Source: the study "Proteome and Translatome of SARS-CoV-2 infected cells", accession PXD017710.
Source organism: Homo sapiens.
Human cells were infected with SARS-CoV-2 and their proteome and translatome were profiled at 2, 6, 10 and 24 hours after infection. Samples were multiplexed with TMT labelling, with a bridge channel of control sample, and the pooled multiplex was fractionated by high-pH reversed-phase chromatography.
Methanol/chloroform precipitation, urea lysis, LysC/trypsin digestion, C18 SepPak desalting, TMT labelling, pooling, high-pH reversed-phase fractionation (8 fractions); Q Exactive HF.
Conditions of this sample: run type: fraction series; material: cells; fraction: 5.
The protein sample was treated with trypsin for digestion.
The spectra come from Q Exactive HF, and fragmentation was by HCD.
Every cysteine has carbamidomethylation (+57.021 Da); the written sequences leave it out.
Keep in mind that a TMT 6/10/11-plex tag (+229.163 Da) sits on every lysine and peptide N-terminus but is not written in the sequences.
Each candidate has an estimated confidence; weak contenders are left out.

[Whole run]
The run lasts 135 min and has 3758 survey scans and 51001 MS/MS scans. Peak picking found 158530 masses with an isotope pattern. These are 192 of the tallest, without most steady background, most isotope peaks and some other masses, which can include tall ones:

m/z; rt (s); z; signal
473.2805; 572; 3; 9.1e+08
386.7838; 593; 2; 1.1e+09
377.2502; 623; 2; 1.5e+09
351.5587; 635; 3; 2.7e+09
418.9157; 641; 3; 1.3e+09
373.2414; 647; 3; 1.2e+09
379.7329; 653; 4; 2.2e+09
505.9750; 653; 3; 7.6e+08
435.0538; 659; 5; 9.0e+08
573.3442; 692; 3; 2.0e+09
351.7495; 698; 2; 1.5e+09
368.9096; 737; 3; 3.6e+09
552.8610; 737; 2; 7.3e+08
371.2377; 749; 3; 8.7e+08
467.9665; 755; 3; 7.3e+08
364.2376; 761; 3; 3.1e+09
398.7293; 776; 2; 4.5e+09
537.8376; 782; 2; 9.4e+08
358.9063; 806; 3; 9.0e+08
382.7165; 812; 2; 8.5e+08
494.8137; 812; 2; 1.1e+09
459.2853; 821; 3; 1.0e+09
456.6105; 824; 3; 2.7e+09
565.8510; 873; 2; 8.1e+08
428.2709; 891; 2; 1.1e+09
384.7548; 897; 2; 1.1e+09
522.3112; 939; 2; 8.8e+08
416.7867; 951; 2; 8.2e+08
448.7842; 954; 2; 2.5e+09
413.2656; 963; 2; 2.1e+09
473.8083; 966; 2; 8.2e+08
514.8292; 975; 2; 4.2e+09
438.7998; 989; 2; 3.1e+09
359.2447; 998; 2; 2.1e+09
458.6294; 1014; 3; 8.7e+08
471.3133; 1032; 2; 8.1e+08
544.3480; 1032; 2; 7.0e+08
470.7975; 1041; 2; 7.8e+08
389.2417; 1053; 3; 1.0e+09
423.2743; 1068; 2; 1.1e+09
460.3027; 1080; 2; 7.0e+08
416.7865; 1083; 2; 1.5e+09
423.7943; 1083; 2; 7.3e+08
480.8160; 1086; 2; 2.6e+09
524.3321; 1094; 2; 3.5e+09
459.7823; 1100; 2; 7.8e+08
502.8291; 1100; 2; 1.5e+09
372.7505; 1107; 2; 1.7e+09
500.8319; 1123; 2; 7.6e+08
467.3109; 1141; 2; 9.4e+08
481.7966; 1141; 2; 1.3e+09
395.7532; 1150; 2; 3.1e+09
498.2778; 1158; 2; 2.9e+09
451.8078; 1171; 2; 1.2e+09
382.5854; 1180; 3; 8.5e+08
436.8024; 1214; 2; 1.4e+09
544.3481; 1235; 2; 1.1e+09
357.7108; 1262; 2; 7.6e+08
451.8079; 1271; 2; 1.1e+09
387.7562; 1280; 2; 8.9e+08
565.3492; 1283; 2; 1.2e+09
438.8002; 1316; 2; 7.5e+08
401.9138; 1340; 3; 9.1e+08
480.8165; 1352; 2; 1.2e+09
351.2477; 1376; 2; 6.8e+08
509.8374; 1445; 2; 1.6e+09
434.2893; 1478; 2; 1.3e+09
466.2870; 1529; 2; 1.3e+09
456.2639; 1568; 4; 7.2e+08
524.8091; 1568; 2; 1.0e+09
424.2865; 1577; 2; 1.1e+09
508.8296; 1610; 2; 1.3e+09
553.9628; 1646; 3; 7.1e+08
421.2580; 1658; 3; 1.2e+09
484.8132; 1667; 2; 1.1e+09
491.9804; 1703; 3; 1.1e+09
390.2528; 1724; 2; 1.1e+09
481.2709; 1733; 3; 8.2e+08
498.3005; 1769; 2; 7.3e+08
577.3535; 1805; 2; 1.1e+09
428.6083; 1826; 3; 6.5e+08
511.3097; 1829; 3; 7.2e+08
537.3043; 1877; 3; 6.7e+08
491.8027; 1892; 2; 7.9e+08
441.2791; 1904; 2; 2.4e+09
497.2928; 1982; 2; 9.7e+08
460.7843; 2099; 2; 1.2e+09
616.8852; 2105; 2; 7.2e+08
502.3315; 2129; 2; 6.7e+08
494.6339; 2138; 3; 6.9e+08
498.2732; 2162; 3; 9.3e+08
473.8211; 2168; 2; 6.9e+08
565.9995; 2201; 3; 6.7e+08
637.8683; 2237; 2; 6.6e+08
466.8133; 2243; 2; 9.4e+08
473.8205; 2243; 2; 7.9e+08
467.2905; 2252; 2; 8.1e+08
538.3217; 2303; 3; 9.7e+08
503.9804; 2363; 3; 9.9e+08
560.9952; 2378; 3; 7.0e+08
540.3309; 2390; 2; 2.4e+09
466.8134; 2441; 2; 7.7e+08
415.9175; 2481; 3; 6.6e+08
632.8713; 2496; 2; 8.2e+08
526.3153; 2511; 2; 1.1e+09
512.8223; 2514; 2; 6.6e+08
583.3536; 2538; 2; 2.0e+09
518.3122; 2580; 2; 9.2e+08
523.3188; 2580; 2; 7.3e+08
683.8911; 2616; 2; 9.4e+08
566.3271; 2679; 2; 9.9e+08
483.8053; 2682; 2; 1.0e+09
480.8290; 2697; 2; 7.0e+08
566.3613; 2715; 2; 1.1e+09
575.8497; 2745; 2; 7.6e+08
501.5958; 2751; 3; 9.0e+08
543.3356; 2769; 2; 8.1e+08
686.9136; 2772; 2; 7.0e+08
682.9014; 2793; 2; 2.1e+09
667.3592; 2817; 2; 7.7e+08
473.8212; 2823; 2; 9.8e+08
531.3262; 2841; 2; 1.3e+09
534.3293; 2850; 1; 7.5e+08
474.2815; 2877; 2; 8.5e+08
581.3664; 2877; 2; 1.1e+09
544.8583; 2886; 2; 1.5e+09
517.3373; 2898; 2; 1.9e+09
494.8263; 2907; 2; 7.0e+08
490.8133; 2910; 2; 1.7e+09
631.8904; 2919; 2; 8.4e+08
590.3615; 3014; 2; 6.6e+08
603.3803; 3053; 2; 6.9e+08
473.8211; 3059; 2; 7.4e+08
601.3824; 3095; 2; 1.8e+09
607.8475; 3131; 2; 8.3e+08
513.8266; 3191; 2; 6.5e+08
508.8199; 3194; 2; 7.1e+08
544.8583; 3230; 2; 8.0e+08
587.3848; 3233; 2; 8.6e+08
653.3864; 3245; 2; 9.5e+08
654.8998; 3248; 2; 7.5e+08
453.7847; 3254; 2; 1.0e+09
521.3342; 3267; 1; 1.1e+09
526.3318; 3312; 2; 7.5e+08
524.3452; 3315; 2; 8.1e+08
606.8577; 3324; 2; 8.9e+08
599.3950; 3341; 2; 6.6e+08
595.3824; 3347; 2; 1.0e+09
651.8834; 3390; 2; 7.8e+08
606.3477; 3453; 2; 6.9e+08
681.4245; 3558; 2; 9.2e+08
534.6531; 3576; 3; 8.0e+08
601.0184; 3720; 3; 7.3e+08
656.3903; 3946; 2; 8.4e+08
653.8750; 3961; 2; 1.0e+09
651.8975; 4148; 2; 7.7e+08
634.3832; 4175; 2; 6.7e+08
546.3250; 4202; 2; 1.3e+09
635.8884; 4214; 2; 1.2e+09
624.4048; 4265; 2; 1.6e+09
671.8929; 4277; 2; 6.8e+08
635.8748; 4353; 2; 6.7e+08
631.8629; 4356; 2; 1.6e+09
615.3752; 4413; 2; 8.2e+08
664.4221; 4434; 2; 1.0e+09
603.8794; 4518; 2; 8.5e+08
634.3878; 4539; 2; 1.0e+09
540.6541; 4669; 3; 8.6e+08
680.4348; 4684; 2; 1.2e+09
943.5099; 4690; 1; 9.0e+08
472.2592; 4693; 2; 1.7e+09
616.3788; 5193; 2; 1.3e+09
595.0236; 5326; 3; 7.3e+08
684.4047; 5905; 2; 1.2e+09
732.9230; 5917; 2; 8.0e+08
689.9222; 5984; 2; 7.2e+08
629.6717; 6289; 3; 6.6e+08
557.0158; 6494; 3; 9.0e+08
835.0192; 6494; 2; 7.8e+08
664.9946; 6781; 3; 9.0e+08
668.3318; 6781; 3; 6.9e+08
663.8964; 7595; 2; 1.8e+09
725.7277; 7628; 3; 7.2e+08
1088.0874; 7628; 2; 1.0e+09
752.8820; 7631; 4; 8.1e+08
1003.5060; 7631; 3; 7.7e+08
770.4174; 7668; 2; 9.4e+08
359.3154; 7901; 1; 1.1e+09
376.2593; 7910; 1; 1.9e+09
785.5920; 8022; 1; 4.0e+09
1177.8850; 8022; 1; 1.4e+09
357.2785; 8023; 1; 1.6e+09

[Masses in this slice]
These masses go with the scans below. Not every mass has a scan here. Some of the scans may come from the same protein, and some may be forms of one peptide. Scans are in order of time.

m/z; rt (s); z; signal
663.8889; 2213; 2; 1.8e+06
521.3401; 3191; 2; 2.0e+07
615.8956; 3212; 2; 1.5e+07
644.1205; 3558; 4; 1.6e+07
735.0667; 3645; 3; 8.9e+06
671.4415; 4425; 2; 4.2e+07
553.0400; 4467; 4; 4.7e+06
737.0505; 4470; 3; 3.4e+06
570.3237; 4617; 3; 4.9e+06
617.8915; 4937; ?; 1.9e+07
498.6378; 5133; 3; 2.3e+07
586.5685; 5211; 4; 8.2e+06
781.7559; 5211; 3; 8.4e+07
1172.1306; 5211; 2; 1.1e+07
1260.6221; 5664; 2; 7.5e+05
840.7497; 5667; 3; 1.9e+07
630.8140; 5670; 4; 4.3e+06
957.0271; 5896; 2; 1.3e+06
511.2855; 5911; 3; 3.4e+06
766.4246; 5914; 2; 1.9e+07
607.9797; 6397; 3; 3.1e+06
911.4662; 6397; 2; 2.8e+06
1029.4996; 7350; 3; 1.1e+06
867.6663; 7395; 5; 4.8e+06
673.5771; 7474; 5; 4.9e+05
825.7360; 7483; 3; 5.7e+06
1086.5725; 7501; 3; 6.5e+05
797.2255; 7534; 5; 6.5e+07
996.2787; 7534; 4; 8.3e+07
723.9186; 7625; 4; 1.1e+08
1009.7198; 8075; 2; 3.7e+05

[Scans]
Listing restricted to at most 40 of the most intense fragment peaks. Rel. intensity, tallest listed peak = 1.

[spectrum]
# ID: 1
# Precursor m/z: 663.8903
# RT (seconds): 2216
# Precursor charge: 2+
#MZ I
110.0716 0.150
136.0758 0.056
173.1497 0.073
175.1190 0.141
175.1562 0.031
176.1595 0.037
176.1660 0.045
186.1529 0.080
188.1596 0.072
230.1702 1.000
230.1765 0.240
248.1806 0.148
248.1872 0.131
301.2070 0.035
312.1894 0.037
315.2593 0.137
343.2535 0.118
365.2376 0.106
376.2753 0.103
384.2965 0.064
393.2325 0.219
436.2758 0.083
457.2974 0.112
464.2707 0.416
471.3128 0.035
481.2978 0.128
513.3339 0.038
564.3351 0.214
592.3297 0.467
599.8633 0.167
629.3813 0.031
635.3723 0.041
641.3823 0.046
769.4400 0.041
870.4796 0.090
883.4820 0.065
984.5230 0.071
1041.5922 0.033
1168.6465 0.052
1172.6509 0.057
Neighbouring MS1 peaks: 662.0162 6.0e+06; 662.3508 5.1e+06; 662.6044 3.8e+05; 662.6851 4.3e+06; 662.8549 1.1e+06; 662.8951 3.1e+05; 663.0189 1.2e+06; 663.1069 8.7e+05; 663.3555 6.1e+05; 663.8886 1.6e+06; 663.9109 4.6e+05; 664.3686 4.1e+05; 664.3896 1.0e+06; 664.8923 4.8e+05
Ions assigned: y1 +R 175.1190; y8 870.4796; y9 +N 984.5230; b1 +L 343.2535; b2 +N 457.2974; b4 +PS 641.3823; b5 +Q 769.4400; b6 +N 883.4820; a1 315.2593; whole tag 230.1702
Assignment: LNPSQNVAVR
Probability: 0.99
Lower-ranked matches: none found

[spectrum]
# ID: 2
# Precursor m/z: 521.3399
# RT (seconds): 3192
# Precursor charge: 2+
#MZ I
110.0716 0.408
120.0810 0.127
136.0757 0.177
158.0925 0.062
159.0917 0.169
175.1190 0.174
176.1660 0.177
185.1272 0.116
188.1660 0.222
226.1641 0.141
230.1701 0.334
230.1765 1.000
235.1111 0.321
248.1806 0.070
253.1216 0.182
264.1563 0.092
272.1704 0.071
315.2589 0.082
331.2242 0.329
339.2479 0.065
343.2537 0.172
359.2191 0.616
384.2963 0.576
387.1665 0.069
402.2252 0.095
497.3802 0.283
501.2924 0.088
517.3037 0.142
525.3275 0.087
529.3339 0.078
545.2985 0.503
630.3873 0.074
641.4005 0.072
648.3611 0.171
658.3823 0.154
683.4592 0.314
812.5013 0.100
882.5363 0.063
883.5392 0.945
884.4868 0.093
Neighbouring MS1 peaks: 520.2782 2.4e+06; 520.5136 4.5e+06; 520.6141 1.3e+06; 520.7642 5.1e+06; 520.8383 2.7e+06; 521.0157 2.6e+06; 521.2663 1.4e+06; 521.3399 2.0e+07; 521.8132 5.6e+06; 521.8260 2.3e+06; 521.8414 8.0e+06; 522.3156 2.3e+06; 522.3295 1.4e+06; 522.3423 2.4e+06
Ions assigned: -
Assignment: not identified

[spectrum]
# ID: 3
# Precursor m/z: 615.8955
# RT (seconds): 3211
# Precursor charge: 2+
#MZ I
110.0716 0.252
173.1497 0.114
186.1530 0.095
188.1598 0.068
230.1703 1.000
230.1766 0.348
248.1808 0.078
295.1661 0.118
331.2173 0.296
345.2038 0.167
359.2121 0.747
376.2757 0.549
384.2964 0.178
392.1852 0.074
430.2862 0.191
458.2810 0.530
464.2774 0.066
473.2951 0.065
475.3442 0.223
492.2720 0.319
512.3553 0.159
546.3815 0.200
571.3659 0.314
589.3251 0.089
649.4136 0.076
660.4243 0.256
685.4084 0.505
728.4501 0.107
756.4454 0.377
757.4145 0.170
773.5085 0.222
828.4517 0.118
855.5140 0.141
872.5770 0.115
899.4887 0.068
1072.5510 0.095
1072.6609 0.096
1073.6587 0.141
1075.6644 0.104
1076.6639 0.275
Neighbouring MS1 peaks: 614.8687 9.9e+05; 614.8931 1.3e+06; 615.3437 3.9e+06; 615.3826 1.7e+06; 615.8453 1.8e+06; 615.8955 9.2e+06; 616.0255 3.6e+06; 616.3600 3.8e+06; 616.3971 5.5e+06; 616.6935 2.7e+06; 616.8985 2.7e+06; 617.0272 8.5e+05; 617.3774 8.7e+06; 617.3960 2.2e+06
Ions assigned: y1 +K 376.2757; y2 +V 475.3442; y3 +A 546.3815; y4 +N 660.4243; y5 +L 773.5085; y6 +V 872.5770; b1 +E 359.2121; b2 +V 458.2810; b3 +L 571.3659; b4 +N 685.4084; b5 +A 756.4454; b6 +V 855.5140; a1 331.2173; a2 430.2862; a5 728.4501; whole tag 230.1703
Assignment: EVLNAVK
Probability: 0.99
Lower-ranked matches: none found

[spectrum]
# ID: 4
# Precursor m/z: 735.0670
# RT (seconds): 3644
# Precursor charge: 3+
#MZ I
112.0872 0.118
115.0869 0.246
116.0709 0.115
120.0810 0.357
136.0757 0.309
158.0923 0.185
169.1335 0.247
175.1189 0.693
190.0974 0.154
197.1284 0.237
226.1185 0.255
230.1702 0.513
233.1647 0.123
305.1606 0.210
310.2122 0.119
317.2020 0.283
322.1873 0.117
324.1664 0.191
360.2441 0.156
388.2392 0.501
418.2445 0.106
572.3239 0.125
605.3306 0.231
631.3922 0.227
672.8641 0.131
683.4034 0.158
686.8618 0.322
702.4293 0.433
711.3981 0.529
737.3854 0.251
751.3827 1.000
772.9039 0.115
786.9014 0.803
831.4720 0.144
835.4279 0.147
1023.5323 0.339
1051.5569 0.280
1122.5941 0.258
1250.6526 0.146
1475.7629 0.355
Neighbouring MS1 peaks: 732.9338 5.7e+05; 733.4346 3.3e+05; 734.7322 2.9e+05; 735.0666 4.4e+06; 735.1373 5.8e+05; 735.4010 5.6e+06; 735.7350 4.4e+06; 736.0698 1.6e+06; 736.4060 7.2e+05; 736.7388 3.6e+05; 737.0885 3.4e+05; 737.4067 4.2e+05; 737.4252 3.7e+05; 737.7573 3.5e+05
Ions assigned: y1 +R 175.1189; y2 +F 322.1873; y5 +PVL 631.3922; y6 +A 702.4293; y7 +E 831.4720; y9 +GY 1051.5569; y10 +A 1122.5941; y11 +Q 1250.6526; y13 +PQ 1475.7629; b1 +S 317.2020; b2 +A 388.2392; b4 +PS 572.3239; b10 2+ 605.3306; b11 2+ +Y 686.8618; b12 2+ +E 751.3827; b13 2+ +A 786.9014; b14 2+ +P 835.4279; y1-NH3 158.0923; y2-NH3 305.1606; y3-NH3 418.2445; b5-NH3 711.3981; a2 360.2441; int PV-CO 169.1335; int PV 197.1284; int PQ 226.1185; int PVL 310.2122; immonium R-NH3 112.0872; immonium F 120.0810; immonium Y 136.0757; whole tag 230.1702
Assignment: SAPSRPQQAGYEAPVLFR
Probability: 0.99
Lower-ranked matches: none found

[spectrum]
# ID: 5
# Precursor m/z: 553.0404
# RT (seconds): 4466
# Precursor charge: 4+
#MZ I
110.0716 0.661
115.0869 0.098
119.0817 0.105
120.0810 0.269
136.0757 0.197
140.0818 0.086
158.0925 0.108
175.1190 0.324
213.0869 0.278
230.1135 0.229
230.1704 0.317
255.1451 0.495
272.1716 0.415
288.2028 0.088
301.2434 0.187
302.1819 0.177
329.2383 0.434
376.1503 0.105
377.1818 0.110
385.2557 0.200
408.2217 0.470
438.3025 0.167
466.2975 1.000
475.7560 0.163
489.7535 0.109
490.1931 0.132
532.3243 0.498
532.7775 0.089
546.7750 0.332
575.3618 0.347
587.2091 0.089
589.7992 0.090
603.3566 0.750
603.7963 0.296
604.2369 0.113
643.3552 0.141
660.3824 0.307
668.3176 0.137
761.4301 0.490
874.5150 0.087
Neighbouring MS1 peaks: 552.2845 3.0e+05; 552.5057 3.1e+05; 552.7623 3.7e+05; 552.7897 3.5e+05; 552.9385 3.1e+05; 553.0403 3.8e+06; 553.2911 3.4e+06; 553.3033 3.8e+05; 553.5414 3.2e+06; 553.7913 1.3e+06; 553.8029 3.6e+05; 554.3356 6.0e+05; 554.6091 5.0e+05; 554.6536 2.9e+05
Ions assigned: y1 +R 175.1190; y2 +P 272.1716; y3 +L 385.2557; y4 +F 532.3243; y5 +Q 660.3824; y6 +T 761.4301; y7 +L 874.5150; b1 +V 329.2383; b2 +H 466.2975; b3 +H 603.3566; b3 2+ 302.1819; b5 2+ +PD 408.2217; b6 2+ +Y 489.7535; b7 2+ +N 546.7750; b8 2+ +N 603.7963; b9 2+ +E 668.3176; y1-NH3 158.0925; y2-NH3 255.1451; y5-NH3 643.3552; a1 301.2434; a2 438.3025; a3 575.3618; int PD 213.0869; int TQ 230.1135; int PDY 376.1503; int TQF 377.1818; int PDYN 490.1931; int PDYNN 604.2369; immonium H 110.0716; immonium F 120.0810; immonium Y 136.0757; whole tag 230.1704
Assignment: VHHPDYNNELTQFLPR
Probability: 0.99
Lower-ranked matches: none found

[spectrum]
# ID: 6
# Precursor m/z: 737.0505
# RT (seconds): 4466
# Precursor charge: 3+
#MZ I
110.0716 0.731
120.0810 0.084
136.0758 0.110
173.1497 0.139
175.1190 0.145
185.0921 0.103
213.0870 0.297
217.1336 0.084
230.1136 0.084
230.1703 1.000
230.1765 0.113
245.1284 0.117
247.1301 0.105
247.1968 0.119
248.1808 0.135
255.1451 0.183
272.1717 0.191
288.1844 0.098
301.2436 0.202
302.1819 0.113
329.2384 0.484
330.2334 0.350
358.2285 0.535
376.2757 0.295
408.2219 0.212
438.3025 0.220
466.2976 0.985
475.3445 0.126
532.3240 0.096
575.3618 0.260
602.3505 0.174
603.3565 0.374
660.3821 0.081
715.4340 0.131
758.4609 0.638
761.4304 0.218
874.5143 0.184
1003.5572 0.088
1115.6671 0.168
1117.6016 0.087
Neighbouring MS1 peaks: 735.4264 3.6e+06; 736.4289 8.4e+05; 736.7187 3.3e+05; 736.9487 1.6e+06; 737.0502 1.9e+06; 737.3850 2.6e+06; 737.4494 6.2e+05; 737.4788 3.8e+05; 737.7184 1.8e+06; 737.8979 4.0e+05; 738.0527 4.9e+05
The same neutral mass as scan 5, in a different charge state and at about the same time. The peaks in common include that scan's b3 2+, b5 2+, y1, y2, y4, y5, y6 and y7.
Ions assigned: y1 +R 175.1190; y2 +P 272.1717; y4 +FL 532.3240; y5 +Q 660.3821; y6 +T 761.4304; y7 +L 874.5143; y8 +E 1003.5572; y9 +N 1117.6016; b1 +V 329.2384; b2 +H 466.2976; b3 +H 603.3565; b3 2+ 302.1819; b5 2+ +PD 408.2219; y2-NH3 255.1451; a1 301.2436; a2 438.3025; a3 575.3618; int PD-CO 185.0921; int PD 213.0870; int TQ 230.1136; immonium H 110.0716; immonium F 120.0810; immonium Y 136.0758; whole tag 230.1703
Assignment: VHHPDYNNELTQFLPR
Probability: 0.99
Lower-ranked matches: none found
Apparently also in the isolation window: QPFLPGEVK, charge 2, m/z 736.95; its peaks: y1 376.2757; y2 475.3445; b3 602.3505; b4 715.4340; y5 758.4609; y8 1115.6671

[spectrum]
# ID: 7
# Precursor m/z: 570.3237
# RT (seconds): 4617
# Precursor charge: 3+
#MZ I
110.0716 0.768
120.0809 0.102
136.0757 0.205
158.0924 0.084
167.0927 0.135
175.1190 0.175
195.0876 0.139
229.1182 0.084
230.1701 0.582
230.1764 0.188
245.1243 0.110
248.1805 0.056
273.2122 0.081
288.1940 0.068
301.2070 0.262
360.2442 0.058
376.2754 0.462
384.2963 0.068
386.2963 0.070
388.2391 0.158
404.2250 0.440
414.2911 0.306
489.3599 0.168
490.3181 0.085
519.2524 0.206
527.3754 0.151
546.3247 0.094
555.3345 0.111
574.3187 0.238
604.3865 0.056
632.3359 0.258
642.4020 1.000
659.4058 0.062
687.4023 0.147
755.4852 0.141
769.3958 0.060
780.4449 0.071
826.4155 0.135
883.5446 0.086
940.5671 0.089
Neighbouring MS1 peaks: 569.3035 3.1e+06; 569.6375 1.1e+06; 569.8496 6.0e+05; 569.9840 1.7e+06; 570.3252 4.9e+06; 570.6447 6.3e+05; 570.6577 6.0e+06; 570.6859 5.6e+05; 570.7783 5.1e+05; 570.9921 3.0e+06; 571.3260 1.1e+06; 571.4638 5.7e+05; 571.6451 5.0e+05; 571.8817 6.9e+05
Ions assigned: y1 +R 175.1190; y4 +AAS 404.2250; y5 +D 519.2524; y6 +L 632.3359; y7 +H 769.3958; y8 +G 826.4155; b1 +A 301.2070; b2 +L 414.2911; b3 +L 527.3754; b4 +D 642.4020; b5 +L 755.4852; b6 +Q 883.5446; b7 +G 940.5671; y1-NH3 158.0924; y2-NH3 245.1243; a1 273.2122; a2 386.2963; int GH-CO 167.0927; int GH 195.0876; int LD 229.1182; immonium H 110.0716; whole tag 230.1701
Assignment: ALLDLQGHLDAASR
Probability: 0.99
Lower-ranked matches: none found

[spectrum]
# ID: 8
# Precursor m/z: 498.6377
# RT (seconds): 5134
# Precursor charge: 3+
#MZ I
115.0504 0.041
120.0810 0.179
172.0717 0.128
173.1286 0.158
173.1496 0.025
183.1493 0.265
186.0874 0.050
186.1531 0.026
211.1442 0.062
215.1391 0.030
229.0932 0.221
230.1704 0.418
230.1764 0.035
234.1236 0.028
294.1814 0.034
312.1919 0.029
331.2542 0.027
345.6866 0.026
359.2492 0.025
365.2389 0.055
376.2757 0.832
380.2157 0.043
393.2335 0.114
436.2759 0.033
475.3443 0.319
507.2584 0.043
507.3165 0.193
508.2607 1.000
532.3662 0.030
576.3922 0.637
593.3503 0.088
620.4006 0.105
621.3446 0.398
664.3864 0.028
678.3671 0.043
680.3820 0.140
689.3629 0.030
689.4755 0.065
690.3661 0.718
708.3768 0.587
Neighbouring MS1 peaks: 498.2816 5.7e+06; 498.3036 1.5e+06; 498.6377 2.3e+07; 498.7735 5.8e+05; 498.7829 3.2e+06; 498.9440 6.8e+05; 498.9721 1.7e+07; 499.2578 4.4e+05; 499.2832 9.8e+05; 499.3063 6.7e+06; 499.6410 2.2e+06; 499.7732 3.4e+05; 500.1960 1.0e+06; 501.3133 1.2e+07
Ions assigned: y1 +K 376.2757; y2 +V 475.3443; y3 +T 576.3922; y4 +I 689.4755; b1 +Y 393.2335; b2 +D 508.2607; b3 +L 621.3446; b4 +S 708.3768; y1-NH3 359.2492; b4-H2O 690.3661; a1 365.2389; a3 593.3503; a4 680.3820; int PI-CO 183.1493; int PI 211.1442; int IT 215.1391; int PIT-H2O 294.1814; int PIT 312.1919; whole tag 230.1704
Assignment: YDLSPITVK
Probability: 0.99
Lower-ranked matches: none found

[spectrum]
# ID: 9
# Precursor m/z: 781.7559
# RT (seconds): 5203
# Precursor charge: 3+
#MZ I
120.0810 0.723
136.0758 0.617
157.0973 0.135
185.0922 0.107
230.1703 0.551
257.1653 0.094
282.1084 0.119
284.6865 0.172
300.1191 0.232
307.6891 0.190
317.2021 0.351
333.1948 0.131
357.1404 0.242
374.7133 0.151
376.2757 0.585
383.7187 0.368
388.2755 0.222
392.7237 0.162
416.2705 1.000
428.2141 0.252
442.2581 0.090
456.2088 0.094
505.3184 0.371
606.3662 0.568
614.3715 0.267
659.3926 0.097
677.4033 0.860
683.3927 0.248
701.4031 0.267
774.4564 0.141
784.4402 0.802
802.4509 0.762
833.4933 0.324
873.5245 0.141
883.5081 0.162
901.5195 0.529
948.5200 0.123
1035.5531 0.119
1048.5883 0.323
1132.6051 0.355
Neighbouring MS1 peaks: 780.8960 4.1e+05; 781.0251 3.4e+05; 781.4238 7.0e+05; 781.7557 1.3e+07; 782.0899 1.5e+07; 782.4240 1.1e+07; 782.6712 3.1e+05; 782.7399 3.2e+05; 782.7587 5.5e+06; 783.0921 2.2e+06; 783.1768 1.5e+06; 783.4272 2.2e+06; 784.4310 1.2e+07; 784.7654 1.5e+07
Ions assigned: y1 +K 376.2757; y2 +E 505.3184; y3 +T 606.3662; y4 +A 677.4033; y6 +GV 833.4933; y7 +D 948.5200; y8 +S 1035.5531; y9 +P 1132.6051; b1 +S 317.2021; b2 +V 416.2705; b4 +PT 614.3715; b5 +S 701.4031; b6 +T 802.4509; b7 +V 901.5195; b8 +F 1048.5883; y4-H2O 659.3926; b5-H2O 683.3927; b6-H2O 784.4402; b7-H2O 883.5081; a2 388.2755; a6 774.4564; a7 873.5245; int GV 157.0973; int PS 185.0922; int PSD-H2O 282.1084; int PSD 300.1191; int PSDG 357.1404; int PSDGV 456.2088; immonium F 120.0810; immonium Y 136.0758; whole tag 230.1703
Assignment: SVPTSTVFYPSDGVATEK
Probability: 0.99
Lower-ranked matches: none found

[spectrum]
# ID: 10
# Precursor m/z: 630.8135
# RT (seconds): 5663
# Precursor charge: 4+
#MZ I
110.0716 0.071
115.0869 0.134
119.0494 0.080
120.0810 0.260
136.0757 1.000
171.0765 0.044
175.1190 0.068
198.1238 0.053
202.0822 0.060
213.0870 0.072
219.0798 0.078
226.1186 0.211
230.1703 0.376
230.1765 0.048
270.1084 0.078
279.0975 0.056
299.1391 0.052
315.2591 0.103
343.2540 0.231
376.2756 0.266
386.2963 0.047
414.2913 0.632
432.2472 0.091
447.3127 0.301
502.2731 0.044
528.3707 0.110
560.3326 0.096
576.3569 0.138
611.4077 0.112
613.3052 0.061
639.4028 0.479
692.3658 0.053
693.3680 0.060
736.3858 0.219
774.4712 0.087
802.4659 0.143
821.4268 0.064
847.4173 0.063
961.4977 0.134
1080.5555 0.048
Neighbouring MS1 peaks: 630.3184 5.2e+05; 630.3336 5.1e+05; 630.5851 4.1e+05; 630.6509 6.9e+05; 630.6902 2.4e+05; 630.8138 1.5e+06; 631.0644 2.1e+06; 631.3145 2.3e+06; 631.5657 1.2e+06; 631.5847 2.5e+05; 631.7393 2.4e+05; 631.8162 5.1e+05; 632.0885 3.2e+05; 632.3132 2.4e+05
Ions assigned: y1 +K 376.2756; y2 +A 447.3127; y3 +E 576.3569; y4 +C 736.3858; y6 +PQ 961.4977; b1 +I 343.2540; b2 +A 414.2913; b4 +PQ 639.4028; b5 +Y 802.4659; b7 +YD 1080.5555; y5-NH3 847.4173; a1 315.2591; a2 386.2963; a4 611.4077; a5 774.4712; int PQ-CO 198.1238; int SN 202.0822; int MS 219.0798; int PQ 226.1186; int YD 279.0975; immonium F 120.0810; immonium Y 136.0757; whole tag 230.1703
Assignment: IAPQYYDMSNFPQCEAK
Probability: 0.99
Lower-ranked matches: none found

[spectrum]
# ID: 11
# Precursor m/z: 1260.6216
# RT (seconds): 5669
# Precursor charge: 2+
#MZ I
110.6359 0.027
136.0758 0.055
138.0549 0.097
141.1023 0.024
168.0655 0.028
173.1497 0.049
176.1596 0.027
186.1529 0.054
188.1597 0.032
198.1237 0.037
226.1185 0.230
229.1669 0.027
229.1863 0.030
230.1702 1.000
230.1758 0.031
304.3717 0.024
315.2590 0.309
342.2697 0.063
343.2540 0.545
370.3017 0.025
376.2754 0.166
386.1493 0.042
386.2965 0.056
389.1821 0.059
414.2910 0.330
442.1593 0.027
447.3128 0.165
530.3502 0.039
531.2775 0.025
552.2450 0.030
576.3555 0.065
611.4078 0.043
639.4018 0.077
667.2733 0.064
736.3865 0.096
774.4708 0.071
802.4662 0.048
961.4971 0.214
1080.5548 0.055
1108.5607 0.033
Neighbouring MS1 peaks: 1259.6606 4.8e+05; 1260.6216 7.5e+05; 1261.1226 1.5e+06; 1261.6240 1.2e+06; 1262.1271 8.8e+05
The same neutral mass as scan 10, in a different charge state and at about the same time. Shared peaks include that scan's b4, b5, b7, y1, y2, y3, y4 and y6.
Ions assigned: y1 +K 376.2754; y2 +A 447.3128; y3 +E 576.3555; y4 +C 736.3865; y6 +PQ 961.4971; y7 +F 1108.5607; b1 +I 343.2540; b2 +A 414.2910; b4 +PQ 639.4018; b5 +Y 802.4662; b7 +YD 1080.5548; a1 315.2590; a2 386.2965; a4 611.4078; a5 774.4708; int PQ-CO 198.1237; int PQ 226.1185; int PQC 386.1493; int PQY 389.1821; int YYD 442.1593; int PQYY 552.2450; int PQYYD 667.2733; immonium Y 136.0758; whole tag 230.1702
Assignment: IAPQYYDMSNFPQCEAK
Probability: 0.99
Lower-ranked matches: none found

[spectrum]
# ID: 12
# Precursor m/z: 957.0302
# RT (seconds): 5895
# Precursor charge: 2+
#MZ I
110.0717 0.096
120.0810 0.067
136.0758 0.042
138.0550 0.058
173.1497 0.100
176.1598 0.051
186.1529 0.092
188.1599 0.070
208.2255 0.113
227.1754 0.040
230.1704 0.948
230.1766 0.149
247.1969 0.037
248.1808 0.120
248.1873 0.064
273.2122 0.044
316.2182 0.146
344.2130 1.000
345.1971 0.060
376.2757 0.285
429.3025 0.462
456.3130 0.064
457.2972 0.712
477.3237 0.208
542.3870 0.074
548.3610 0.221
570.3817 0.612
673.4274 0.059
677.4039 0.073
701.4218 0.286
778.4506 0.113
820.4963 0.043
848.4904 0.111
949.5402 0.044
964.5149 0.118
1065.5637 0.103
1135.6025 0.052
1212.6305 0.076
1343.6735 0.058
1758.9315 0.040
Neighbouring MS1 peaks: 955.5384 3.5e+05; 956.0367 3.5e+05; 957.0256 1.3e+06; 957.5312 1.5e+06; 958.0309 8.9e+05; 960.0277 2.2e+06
Ions assigned: y1 +K 376.2757; y2 +T 477.3237; y3 +A 548.3610; y4 +E 677.4039; y5 +T 778.4506; y7 +GE 964.5149; y8 +T 1065.5637; y9 +F 1212.6305; y10 +M 1343.6735; b1 +N 344.2130; b2 +I 457.2972; b3 +L 570.3817; b4 +M 701.4218; b5 +F 848.4904; b6 +T 949.5402; b8 +GE 1135.6025; a1 316.2182; a2 429.3025; a3 542.3870; a4 673.4274; a5 820.4963; int IL 227.1754; immonium F 120.0810; whole tag 230.1704
Assignment: NILMFTGETEATK
Probability: 0.99
Lower-ranked matches: none found

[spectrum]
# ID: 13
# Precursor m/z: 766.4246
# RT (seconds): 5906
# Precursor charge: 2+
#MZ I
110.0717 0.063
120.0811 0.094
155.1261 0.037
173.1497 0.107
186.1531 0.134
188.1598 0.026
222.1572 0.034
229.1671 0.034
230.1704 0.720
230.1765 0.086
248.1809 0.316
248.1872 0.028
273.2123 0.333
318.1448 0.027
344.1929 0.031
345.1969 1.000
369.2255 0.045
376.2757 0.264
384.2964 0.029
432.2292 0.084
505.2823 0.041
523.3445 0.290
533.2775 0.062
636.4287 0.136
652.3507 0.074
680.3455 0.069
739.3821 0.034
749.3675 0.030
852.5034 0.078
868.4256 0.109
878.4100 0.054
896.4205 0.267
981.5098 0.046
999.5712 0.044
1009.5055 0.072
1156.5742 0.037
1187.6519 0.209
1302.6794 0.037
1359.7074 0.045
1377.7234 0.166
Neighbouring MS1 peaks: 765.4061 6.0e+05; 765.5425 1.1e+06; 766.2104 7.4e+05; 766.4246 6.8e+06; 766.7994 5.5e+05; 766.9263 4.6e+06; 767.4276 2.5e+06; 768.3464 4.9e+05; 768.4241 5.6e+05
Ions assigned: y1 +K 376.2757; y2 +F 523.3445; y3 +I 636.4287; y5 +SE 852.5034; y6 +F 999.5712; y8 +ST 1187.6519; b1 +N[+0.9840] 345.1969; b2 +S 432.2292; b3 +T 533.2775; b4 +F 680.3455; b6 +SE 896.4205; b7 +I 1009.5055; b8 +F 1156.5742; b5-H2O 749.3675; b6-H2O 878.4100; a3 505.2823; a4 652.3507; a6 868.4256; a7 981.5098; immonium F 120.0811; whole tag 230.1704
Assignment: N[+0.9840]STFSEIFK
Probability: 0.99
Lower-ranked matches: none found

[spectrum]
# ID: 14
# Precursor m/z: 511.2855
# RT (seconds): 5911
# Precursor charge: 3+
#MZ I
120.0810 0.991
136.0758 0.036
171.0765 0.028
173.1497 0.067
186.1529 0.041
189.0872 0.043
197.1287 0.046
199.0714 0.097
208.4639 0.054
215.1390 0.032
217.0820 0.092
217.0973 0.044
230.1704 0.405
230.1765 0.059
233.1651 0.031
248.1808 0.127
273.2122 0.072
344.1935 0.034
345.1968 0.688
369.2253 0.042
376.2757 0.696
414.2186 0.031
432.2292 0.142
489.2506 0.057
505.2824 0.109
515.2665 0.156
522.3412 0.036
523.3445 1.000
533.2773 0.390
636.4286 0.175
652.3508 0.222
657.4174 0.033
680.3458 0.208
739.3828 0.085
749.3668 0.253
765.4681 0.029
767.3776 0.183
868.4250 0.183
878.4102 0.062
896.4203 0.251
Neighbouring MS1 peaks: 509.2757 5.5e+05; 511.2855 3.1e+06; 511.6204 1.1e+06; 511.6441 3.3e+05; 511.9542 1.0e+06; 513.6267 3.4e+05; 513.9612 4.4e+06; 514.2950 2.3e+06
The same neutral mass as scan 13, at another charge and at about the same time. The peaks in common include scan 13's b1, b2, b3, b4, b6, y1, y2 and y3.
Ions assigned: y1 +K 376.2757; y2 +F 523.3445; y3 +I 636.4286; y4 +E 765.4681; b1 +N[+0.9840] 345.1968; b2 +S 432.2292; b3 +T 533.2773; b4 +F 680.3458; b5 +S 767.3776; b6 +E 896.4203; b2-H2O 414.2186; b3-H2O 515.2665; b5-H2O 749.3668; b6-H2O 878.4102; a4 652.3508; a5 739.3828; a6 868.4250; precursor-H2O 3+ 505.2824; int ST-H2O 171.0765; int ST 189.0872; int SE-H2O 199.0714; int SE 217.0820; immonium F 120.0810; whole tag 230.1704
Assignment: N[+0.9840]STFSEIFK
Probability: 0.99
Lower-ranked matches: none found

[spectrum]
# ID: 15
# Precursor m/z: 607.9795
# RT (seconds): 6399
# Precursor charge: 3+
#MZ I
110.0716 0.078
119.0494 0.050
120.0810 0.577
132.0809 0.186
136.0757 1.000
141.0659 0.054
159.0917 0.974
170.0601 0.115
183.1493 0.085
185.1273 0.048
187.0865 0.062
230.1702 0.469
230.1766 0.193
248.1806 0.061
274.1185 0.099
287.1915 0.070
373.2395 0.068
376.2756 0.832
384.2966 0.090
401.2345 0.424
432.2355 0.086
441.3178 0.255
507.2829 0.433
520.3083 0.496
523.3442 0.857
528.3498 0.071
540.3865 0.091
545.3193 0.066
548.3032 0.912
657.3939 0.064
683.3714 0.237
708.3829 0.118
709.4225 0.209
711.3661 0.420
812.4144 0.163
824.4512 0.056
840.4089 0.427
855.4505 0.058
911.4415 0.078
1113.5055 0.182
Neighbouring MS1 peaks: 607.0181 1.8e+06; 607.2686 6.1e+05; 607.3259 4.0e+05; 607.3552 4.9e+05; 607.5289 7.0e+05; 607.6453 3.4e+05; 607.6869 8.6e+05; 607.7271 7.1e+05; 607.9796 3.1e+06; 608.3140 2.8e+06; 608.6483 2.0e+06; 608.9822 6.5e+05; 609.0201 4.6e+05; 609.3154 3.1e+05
Ions assigned: y1 +K 376.2756; y2 +F 523.3442; y3 +W 709.4225; y4 +D 824.4512; b1 +G 287.1915; b2 +N 401.2345; b3 +F 548.3032; b4 +Y 711.3661; b5 +E 840.4089; b6 +A 911.4415; b8 +SD 1113.5055; a2 373.2395; a3 520.3083; a4 683.3714; a5 812.4144; immonium F 120.0810; immonium Y 136.0757; immonium W 159.0917; whole tag 230.1702
Assignment: GNFYEASDWFK
Probability: 0.99
Lower-ranked matches: none found

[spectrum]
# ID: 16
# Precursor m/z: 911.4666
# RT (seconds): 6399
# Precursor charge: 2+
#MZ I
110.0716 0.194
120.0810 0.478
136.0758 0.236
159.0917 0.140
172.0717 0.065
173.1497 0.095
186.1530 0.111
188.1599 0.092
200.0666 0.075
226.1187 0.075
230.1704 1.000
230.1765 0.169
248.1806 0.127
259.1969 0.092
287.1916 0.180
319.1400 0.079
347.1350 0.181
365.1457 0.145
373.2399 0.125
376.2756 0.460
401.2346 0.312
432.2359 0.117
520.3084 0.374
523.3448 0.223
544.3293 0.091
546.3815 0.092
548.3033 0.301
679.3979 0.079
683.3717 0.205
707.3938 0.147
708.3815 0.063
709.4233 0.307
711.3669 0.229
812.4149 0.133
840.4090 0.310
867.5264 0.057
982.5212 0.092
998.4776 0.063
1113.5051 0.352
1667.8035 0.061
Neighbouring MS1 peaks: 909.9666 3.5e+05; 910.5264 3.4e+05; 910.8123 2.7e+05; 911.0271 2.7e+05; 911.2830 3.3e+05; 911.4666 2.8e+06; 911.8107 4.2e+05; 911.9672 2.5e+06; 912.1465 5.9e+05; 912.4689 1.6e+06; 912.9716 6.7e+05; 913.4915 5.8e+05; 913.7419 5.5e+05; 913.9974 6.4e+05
Same neutral mass as scan 15, in a different charge state and at about the same time. The peaks in common include scan 15's b2, b3, b4, b5, b8, y1, y2 and y3.
Ions assigned: y1 +K 376.2756; y2 +F 523.3448; y3 +W 709.4233; y6 +ASD 982.5212; b1 +G 287.1916; b2 +N 401.2346; b3 +F 548.3033; b4 +Y 711.3669; b5 +E 840.4090; b7 +AS 998.4776; b8 +D 1113.5051; a1 259.1969; a2 373.2399; a3 520.3084; a4 683.3717; a5 812.4149; immonium F 120.0810; immonium Y 136.0758; immonium W 159.0917; whole tag 230.1704
Assignment: GNFYEASDWFK
Probability: 0.99
Lower-ranked matches: none found

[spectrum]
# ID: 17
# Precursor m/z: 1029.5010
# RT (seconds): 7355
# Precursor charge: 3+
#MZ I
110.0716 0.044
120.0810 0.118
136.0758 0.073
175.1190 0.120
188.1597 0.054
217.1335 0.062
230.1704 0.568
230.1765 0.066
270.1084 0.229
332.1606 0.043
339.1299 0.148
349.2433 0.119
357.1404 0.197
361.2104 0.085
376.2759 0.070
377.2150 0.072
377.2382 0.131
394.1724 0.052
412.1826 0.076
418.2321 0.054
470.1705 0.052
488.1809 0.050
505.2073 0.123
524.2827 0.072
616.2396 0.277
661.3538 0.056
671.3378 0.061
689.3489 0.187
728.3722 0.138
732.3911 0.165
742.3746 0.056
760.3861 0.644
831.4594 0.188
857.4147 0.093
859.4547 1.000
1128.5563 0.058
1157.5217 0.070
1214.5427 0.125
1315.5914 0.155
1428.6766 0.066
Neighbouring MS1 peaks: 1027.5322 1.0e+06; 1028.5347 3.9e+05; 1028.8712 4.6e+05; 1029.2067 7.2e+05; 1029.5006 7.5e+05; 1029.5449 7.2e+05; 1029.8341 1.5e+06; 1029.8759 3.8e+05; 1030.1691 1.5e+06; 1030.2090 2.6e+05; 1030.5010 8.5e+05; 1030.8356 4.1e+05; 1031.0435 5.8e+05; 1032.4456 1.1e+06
Ions assigned: y1 +R 175.1190; y3 +TT 377.2150; y4 +F 524.2827; y6 +GF 728.3722; y7 +E 857.4147; y10 +GNE 1157.5217; y11 +G 1214.5427; y12 +T 1315.5914; y13 +I 1428.6766; b1 +M 361.2104; b2 +G 418.2321; b5 +PSS 689.3489; b6 +A 760.3861; b7 +V 859.4547; b10 +PGD 1128.5563; b6-H2O 742.3746; a5 661.3538; a6 732.3911; a7 831.4594; int PGD 270.1084; int PGDS 357.1404; int PGDSM 488.1809; int PGDSMQ 616.2396; immonium F 120.0810; whole tag 230.1704
Assignment: MGPSSAVPGDSMQLAITGGNEEGFFTTR
Probability: 0.99
Lower-ranked matches: none found

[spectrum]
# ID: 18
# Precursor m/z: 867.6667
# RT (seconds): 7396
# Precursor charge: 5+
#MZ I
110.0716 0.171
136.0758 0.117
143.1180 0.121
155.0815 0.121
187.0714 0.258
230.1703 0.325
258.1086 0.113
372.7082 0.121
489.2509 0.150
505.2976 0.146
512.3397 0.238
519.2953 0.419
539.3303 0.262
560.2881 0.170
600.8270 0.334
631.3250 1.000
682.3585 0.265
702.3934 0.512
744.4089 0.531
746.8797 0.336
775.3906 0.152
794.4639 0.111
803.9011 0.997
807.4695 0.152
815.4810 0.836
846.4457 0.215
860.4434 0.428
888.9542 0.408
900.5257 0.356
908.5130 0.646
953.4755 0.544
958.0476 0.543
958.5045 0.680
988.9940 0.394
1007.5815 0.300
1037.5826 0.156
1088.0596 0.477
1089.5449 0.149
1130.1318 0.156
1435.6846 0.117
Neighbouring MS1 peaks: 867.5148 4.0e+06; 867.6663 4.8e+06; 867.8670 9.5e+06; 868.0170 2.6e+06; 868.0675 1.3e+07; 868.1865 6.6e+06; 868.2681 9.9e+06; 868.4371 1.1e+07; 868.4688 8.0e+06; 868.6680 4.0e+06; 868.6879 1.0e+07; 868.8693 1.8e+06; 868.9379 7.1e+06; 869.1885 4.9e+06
Ions assigned: y15 2+ 815.4810; y17 2+ +GE 908.5130; y18 2+ +V 958.0476; y19 2+ +V 1007.5815; y22 2+ +SSA 1130.1318; b6 900.5257; b7 +H 1037.5826; b7 2+ 519.2953; b8 2+ +Y 600.8270; b9 2+ +Y 682.3585; b10 2+ +E 746.8797; b11 2+ +G 775.3906; b12 2+ +G 803.9011; b13 2+ +I 860.4434; b14 2+ +G 888.9542; b15 2+ +E 953.4755; b16 2+ +A 988.9940; y7-NH3 794.4639; int PG 155.0815; int EG 187.0714; int GEA 258.1086; immonium H 110.0716; immonium Y 136.0758; whole tag 230.1703
Assignment: ILTVEDHYYEGGIGEAVSSAVVGEPGITVTHLAVNRVPR
Probability: 0.90
Lower-ranked matches: none found

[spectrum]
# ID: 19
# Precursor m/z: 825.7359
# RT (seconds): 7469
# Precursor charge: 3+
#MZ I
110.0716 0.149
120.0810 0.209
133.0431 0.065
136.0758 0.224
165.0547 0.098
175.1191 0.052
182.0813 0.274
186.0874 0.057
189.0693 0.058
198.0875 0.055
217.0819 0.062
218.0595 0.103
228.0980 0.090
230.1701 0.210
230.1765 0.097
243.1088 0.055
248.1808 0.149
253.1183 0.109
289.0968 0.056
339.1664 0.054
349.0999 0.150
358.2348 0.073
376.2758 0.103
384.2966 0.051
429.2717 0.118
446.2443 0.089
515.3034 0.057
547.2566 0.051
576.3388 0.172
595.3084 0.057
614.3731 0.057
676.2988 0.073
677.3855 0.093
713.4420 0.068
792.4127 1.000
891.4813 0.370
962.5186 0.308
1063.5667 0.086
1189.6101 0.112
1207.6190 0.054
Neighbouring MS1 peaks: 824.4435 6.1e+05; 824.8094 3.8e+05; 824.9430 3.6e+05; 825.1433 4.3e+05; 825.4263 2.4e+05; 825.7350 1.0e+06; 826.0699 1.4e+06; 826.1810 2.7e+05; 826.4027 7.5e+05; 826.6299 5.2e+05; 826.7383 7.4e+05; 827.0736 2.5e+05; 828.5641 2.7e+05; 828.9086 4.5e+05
Ions assigned: y1 +Y 182.0813; y2 +A 253.1183; b1 +Q 358.2348; b2 +A 429.2717; b3 +F 576.3388; b4 +T 677.3855; b5 +D 792.4127; b6 +V 891.4813; b7 +A 962.5186; b8 +T 1063.5667; b10 +GS 1207.6190; b10-H2O 1189.6101; int GQ 186.0874; int GM 189.0693; int TD 217.0819; int CG 218.0595; int GQG 243.1088; int ACG 289.0968; int CGM 349.0999; immonium F 120.0810; immonium C(cam) 133.0431; immonium Y 136.0758; whole tag 230.1701
Assignment: QAFTDVATGSLGQGLGAACGMAY
Probability: 0.99
Lower-ranked matches: none found

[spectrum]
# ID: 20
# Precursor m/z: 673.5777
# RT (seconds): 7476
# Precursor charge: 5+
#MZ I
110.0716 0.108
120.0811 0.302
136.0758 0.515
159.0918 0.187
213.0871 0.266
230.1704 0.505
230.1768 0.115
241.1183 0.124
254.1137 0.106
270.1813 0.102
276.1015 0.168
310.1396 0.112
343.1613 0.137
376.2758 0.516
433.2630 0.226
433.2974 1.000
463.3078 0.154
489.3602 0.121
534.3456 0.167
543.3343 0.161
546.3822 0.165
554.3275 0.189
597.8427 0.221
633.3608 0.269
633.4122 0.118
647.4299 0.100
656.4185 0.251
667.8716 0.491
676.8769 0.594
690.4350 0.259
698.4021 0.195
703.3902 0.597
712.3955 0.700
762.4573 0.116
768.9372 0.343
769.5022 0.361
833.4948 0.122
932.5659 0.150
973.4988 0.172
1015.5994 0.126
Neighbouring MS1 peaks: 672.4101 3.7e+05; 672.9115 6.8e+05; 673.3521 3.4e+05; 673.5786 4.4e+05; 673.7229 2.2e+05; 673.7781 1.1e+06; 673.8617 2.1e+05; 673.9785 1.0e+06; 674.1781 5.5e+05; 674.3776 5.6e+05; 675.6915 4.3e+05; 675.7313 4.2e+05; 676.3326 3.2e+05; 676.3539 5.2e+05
Ions assigned: y1 +K 376.2758; y2 +G 433.2974; y3 +L 546.3822; y4 +S 633.4122; y5 +G 690.4350; y8 +PDL 1015.5994; b3 2+ +KYD 433.2630; b5 2+ +LE 554.3275; b6 2+ +S 597.8427; b7 2+ +A 633.3608; b8 2+ +S 676.8769; b9 2+ +A 712.3955; b10 2+ +I 768.9372; b8-H2O 2+ 667.8716; b9-H2O 2+ 703.3902; int DP 213.0871; int PSSA 343.1613; immonium Y 136.0758; whole tag 230.1704
Assignment: KYDLESASAILPSSAIEDPDLGSLGK
Probability: 0.99
Lower-ranked matches: none found

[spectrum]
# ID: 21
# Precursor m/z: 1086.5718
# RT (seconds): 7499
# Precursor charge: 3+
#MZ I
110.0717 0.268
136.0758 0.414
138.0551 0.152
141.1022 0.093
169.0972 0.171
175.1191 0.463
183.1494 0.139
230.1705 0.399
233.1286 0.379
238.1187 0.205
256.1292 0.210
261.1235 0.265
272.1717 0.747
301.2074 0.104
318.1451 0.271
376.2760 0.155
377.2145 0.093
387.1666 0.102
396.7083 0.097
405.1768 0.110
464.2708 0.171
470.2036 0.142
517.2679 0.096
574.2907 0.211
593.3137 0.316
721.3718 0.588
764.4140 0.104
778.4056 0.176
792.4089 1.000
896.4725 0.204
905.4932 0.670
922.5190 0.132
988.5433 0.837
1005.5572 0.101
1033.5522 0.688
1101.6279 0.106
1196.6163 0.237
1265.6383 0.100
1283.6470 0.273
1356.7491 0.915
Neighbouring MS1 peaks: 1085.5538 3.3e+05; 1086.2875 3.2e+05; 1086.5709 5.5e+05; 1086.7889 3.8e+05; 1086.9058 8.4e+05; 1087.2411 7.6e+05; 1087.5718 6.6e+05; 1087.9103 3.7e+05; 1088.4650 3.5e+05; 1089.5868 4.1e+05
Ions assigned: y1 +R 175.1191; y3 +TT 377.2145; y8 778.4056; y10 +PL 988.5433; y11 +L 1101.6279; y14 +PAS 1356.7491; b1 +A 301.2074; b2 +Y 464.2708; b3 +E 593.3137; b4 +Q 721.3718; b5 +A 792.4089; b6 +L 905.4932; b7 +Q 1033.5522; b8 +Y 1196.6163; b9 +S 1283.6470; b9-H2O 1265.6383; a5 764.4140; a7 1005.5572; int PA-CO 141.1022; int PA 169.0972; int PY-CO 233.1286; int PAS-H2O 238.1187; int PAS 256.1292; int PY 261.1235; int PYG 318.1451; int SPYG 405.1768; immonium Y 136.0758; whole tag 230.1705
Assignment: AYEQALQYSPYGSTLPASLPLGSASVTTR
Probability: 0.95
Lower-ranked matches: none found

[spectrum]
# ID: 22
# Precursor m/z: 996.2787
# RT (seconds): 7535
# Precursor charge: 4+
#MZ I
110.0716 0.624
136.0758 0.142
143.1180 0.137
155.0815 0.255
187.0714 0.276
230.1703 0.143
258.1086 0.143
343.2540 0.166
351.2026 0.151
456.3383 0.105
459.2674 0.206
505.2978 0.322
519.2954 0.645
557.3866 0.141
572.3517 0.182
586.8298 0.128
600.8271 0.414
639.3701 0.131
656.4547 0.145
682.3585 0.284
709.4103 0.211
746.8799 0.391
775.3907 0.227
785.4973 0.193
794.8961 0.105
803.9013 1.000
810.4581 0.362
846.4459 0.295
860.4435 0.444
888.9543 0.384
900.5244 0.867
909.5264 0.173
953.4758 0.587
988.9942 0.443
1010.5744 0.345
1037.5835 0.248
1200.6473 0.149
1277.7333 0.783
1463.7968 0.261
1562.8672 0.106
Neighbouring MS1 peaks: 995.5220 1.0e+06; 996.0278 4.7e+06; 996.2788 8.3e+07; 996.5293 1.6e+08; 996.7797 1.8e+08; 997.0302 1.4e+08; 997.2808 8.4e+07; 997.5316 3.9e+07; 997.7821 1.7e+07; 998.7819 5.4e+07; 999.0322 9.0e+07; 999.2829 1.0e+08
Compared with scan 18, this peptide measures about 352.21 Da lighter. The peaks in common include that scan's b9 2+, b10 2+, b11 2+, b12 2+, b13 2+, b14 2+, b15 2+ and b16 2+. Moved by the same mass, divided by the ion's charge: scan 18's y15 2+ to 639.3701 (y12 2+ here).
Ions assigned: y4 459.2674; y5 +L 572.3517; y6 +H 709.4103; y7 +T 810.4581; y8 +V 909.5264; y9 +T 1010.5744; y12 +PGI 1277.7333; y12 2+ 639.3701; y14 +GE 1463.7968; y15 +V 1562.8672; b1 +I 343.2540; b2 +L 456.3383; b3 +T 557.3866; b4 +V 656.4547; b5 +E 785.4973; b6 +D 900.5244; b7 +H 1037.5835; b7 2+ 519.2954; b8 +Y 1200.6473; b8 2+ 600.8271; b9 2+ +Y 682.3585; b10 2+ +E 746.8799; b11 2+ +G 775.3907; b12 2+ +G 803.9013; b13 2+ +I 860.4435; b14 2+ +G 888.9543; b15 2+ +E 953.4758; b16 2+ +A 988.9942; b12-H2O 2+ 794.8961; int PG 155.0815; int EG 187.0714; int GEA 258.1086; immonium H 110.0716; immonium Y 136.0758; whole tag 230.1703
Assignment: ILTVEDHYYEGGIGEAVSSAVVGEPGITVTHLAVNR
Probability: 0.99
Lower-ranked matches: none found

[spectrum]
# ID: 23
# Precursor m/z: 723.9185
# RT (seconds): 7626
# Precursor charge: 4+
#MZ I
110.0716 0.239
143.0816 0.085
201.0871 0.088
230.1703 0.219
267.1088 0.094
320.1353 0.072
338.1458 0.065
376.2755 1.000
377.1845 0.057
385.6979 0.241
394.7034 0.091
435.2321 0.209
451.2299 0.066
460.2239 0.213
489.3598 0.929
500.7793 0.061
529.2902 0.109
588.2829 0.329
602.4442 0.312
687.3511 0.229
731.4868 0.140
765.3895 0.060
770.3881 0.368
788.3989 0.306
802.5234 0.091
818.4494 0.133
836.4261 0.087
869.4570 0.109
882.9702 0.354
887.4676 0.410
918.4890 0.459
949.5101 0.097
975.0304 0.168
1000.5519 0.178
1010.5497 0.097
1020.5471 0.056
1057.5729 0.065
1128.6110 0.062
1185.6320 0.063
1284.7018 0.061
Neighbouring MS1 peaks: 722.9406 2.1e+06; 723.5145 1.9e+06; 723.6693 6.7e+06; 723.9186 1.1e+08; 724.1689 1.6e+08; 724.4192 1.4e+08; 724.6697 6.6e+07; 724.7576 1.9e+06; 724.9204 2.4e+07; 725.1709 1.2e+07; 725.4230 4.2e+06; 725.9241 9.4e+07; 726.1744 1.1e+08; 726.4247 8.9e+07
Ions assigned: y1 +K 376.2755; y2 +L 489.3598; y3 +L 602.4442; y4 +E 731.4868; y5 +A 802.5234; b2 +DD 460.2239; b3 +Q 588.2829; b4 +V 687.3511; b5 +T 788.3989; b6 +V 887.4676; b7 +I 1000.5519; b8 +G 1057.5729; b9 +A 1128.6110; b10 +G 1185.6320; b11 +V 1284.7018; b14 2+ +TLH 818.4494; b15 2+ +E 882.9702; b16 2+ +A 918.4890; b17 2+ +L 975.0304; b18 2+ +A 1010.5497; b5-H2O 770.3881; b6-H2O 869.4570; int AA 143.0816; int EA 201.0871; int HE 267.1088; int HEA-H2O 320.1353; int HEA 338.1458; int LHEA 451.2299; immonium H 110.0716; whole tag 230.1703
Assignment: DDQVTVIGAGVTLHEALAAAELLK
Probability: 0.99
Lower-ranked matches: none found

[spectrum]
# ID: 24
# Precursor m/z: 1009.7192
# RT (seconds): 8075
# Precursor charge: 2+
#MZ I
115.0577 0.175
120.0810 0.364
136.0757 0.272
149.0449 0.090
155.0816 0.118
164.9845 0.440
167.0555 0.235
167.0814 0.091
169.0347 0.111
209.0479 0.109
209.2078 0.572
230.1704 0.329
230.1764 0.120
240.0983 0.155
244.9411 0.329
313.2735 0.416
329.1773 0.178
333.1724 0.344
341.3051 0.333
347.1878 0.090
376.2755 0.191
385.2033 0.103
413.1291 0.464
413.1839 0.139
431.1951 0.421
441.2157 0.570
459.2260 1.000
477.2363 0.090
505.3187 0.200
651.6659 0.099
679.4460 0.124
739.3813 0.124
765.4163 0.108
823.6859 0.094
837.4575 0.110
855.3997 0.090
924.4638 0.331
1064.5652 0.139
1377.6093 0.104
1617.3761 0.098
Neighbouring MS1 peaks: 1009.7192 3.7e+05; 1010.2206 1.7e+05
Ions assigned: -
Assignment: unassigned

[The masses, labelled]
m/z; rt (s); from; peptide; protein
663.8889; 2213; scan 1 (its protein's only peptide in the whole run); LNPSQNVAVR; HELZ2 (rests on one peptide)
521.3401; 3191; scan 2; unknown; -
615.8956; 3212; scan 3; EVLNAVK; CTR9
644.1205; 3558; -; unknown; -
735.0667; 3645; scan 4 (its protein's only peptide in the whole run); SAPSRPQQAGYEAPVLFR; BLOC1S4 (rests on one peptide)
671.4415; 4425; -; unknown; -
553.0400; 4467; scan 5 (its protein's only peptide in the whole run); VHHPDYNNELTQFLPR; PDZD11 (rests on one peptide)
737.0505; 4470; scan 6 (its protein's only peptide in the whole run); VHHPDYNNELTQFLPR; PDZD11 (rests on one peptide)
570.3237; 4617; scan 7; ALLDLQGHLDAASR; RAB11FIP5
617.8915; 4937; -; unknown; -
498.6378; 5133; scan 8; YDLSPITVK; ERGIC1
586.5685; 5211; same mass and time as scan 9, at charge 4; SVPTSTVFYPSDGVATEK; TKT
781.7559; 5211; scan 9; SVPTSTVFYPSDGVATEK; TKT
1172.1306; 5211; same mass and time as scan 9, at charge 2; SVPTSTVFYPSDGVATEK; TKT
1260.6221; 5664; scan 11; IAPQYYDMSNFPQCEAK; DHX15
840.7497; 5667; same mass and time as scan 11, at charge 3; IAPQYYDMSNFPQCEAK; DHX15
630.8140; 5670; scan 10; IAPQYYDMSNFPQCEAK; DHX15
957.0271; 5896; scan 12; NILMFTGETEATK; CTR9
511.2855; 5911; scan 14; N[+0.9840]STFSEIFK; TKT
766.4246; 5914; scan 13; N[+0.9840]STFSEIFK; TKT
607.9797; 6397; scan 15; GNFYEASDWFK; CTR9
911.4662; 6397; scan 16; GNFYEASDWFK; CTR9
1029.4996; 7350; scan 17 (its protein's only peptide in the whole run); MGPSSAVPGDSMQLAITGGNEEGFFTTR; FBLN1 (rests on one peptide)
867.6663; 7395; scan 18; ILTVEDHYYEGGIGEAVSSAVVGEPGITVTHLAVNRVPR; TKT
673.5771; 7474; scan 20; KYDLESASAILPSSAIEDPDLGSLGK; RAB11FIP5
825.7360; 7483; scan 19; QAFTDVATGSLGQGLGAACGMAY; TKT
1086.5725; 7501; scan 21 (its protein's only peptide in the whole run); AYEQALQYSPYGSTLPASLPLGSASVTTR; FOXA1 (rests on one peptide)
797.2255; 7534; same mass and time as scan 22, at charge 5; ILTVEDHYYEGGIGEAVSSAVVGEPGITVTHLAVNR; TKT
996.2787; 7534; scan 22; ILTVEDHYYEGGIGEAVSSAVVGEPGITVTHLAVNR; TKT
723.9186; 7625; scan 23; DDQVTVIGAGVTLHEALAAAELLK; TKT
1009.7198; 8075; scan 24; unknown; -

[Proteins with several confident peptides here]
- Scans 3, 12, 15 and 16: 3 peptides of RNA polymerase-associated protein CTR9 homolog (CTR9, Q6PD62). These scans cover residues 545-555, 778-784 and 887-899 of its 1173 residues.
- Scans 7 and 20: 2 peptides of Rab11 family-interacting protein 5 (RAB11FIP5, Q9BXF6). These scans cover residues 202-227 and 320-333 of its 653 residues.
- Scans 9, 13, 14, 18, 19, 22 and 23: 6 peptides of Transketolase (TKT, P29401). These scans cover residues 115-137, 344-352, 439-456, 500-523 and 556-594 of its 623 residues.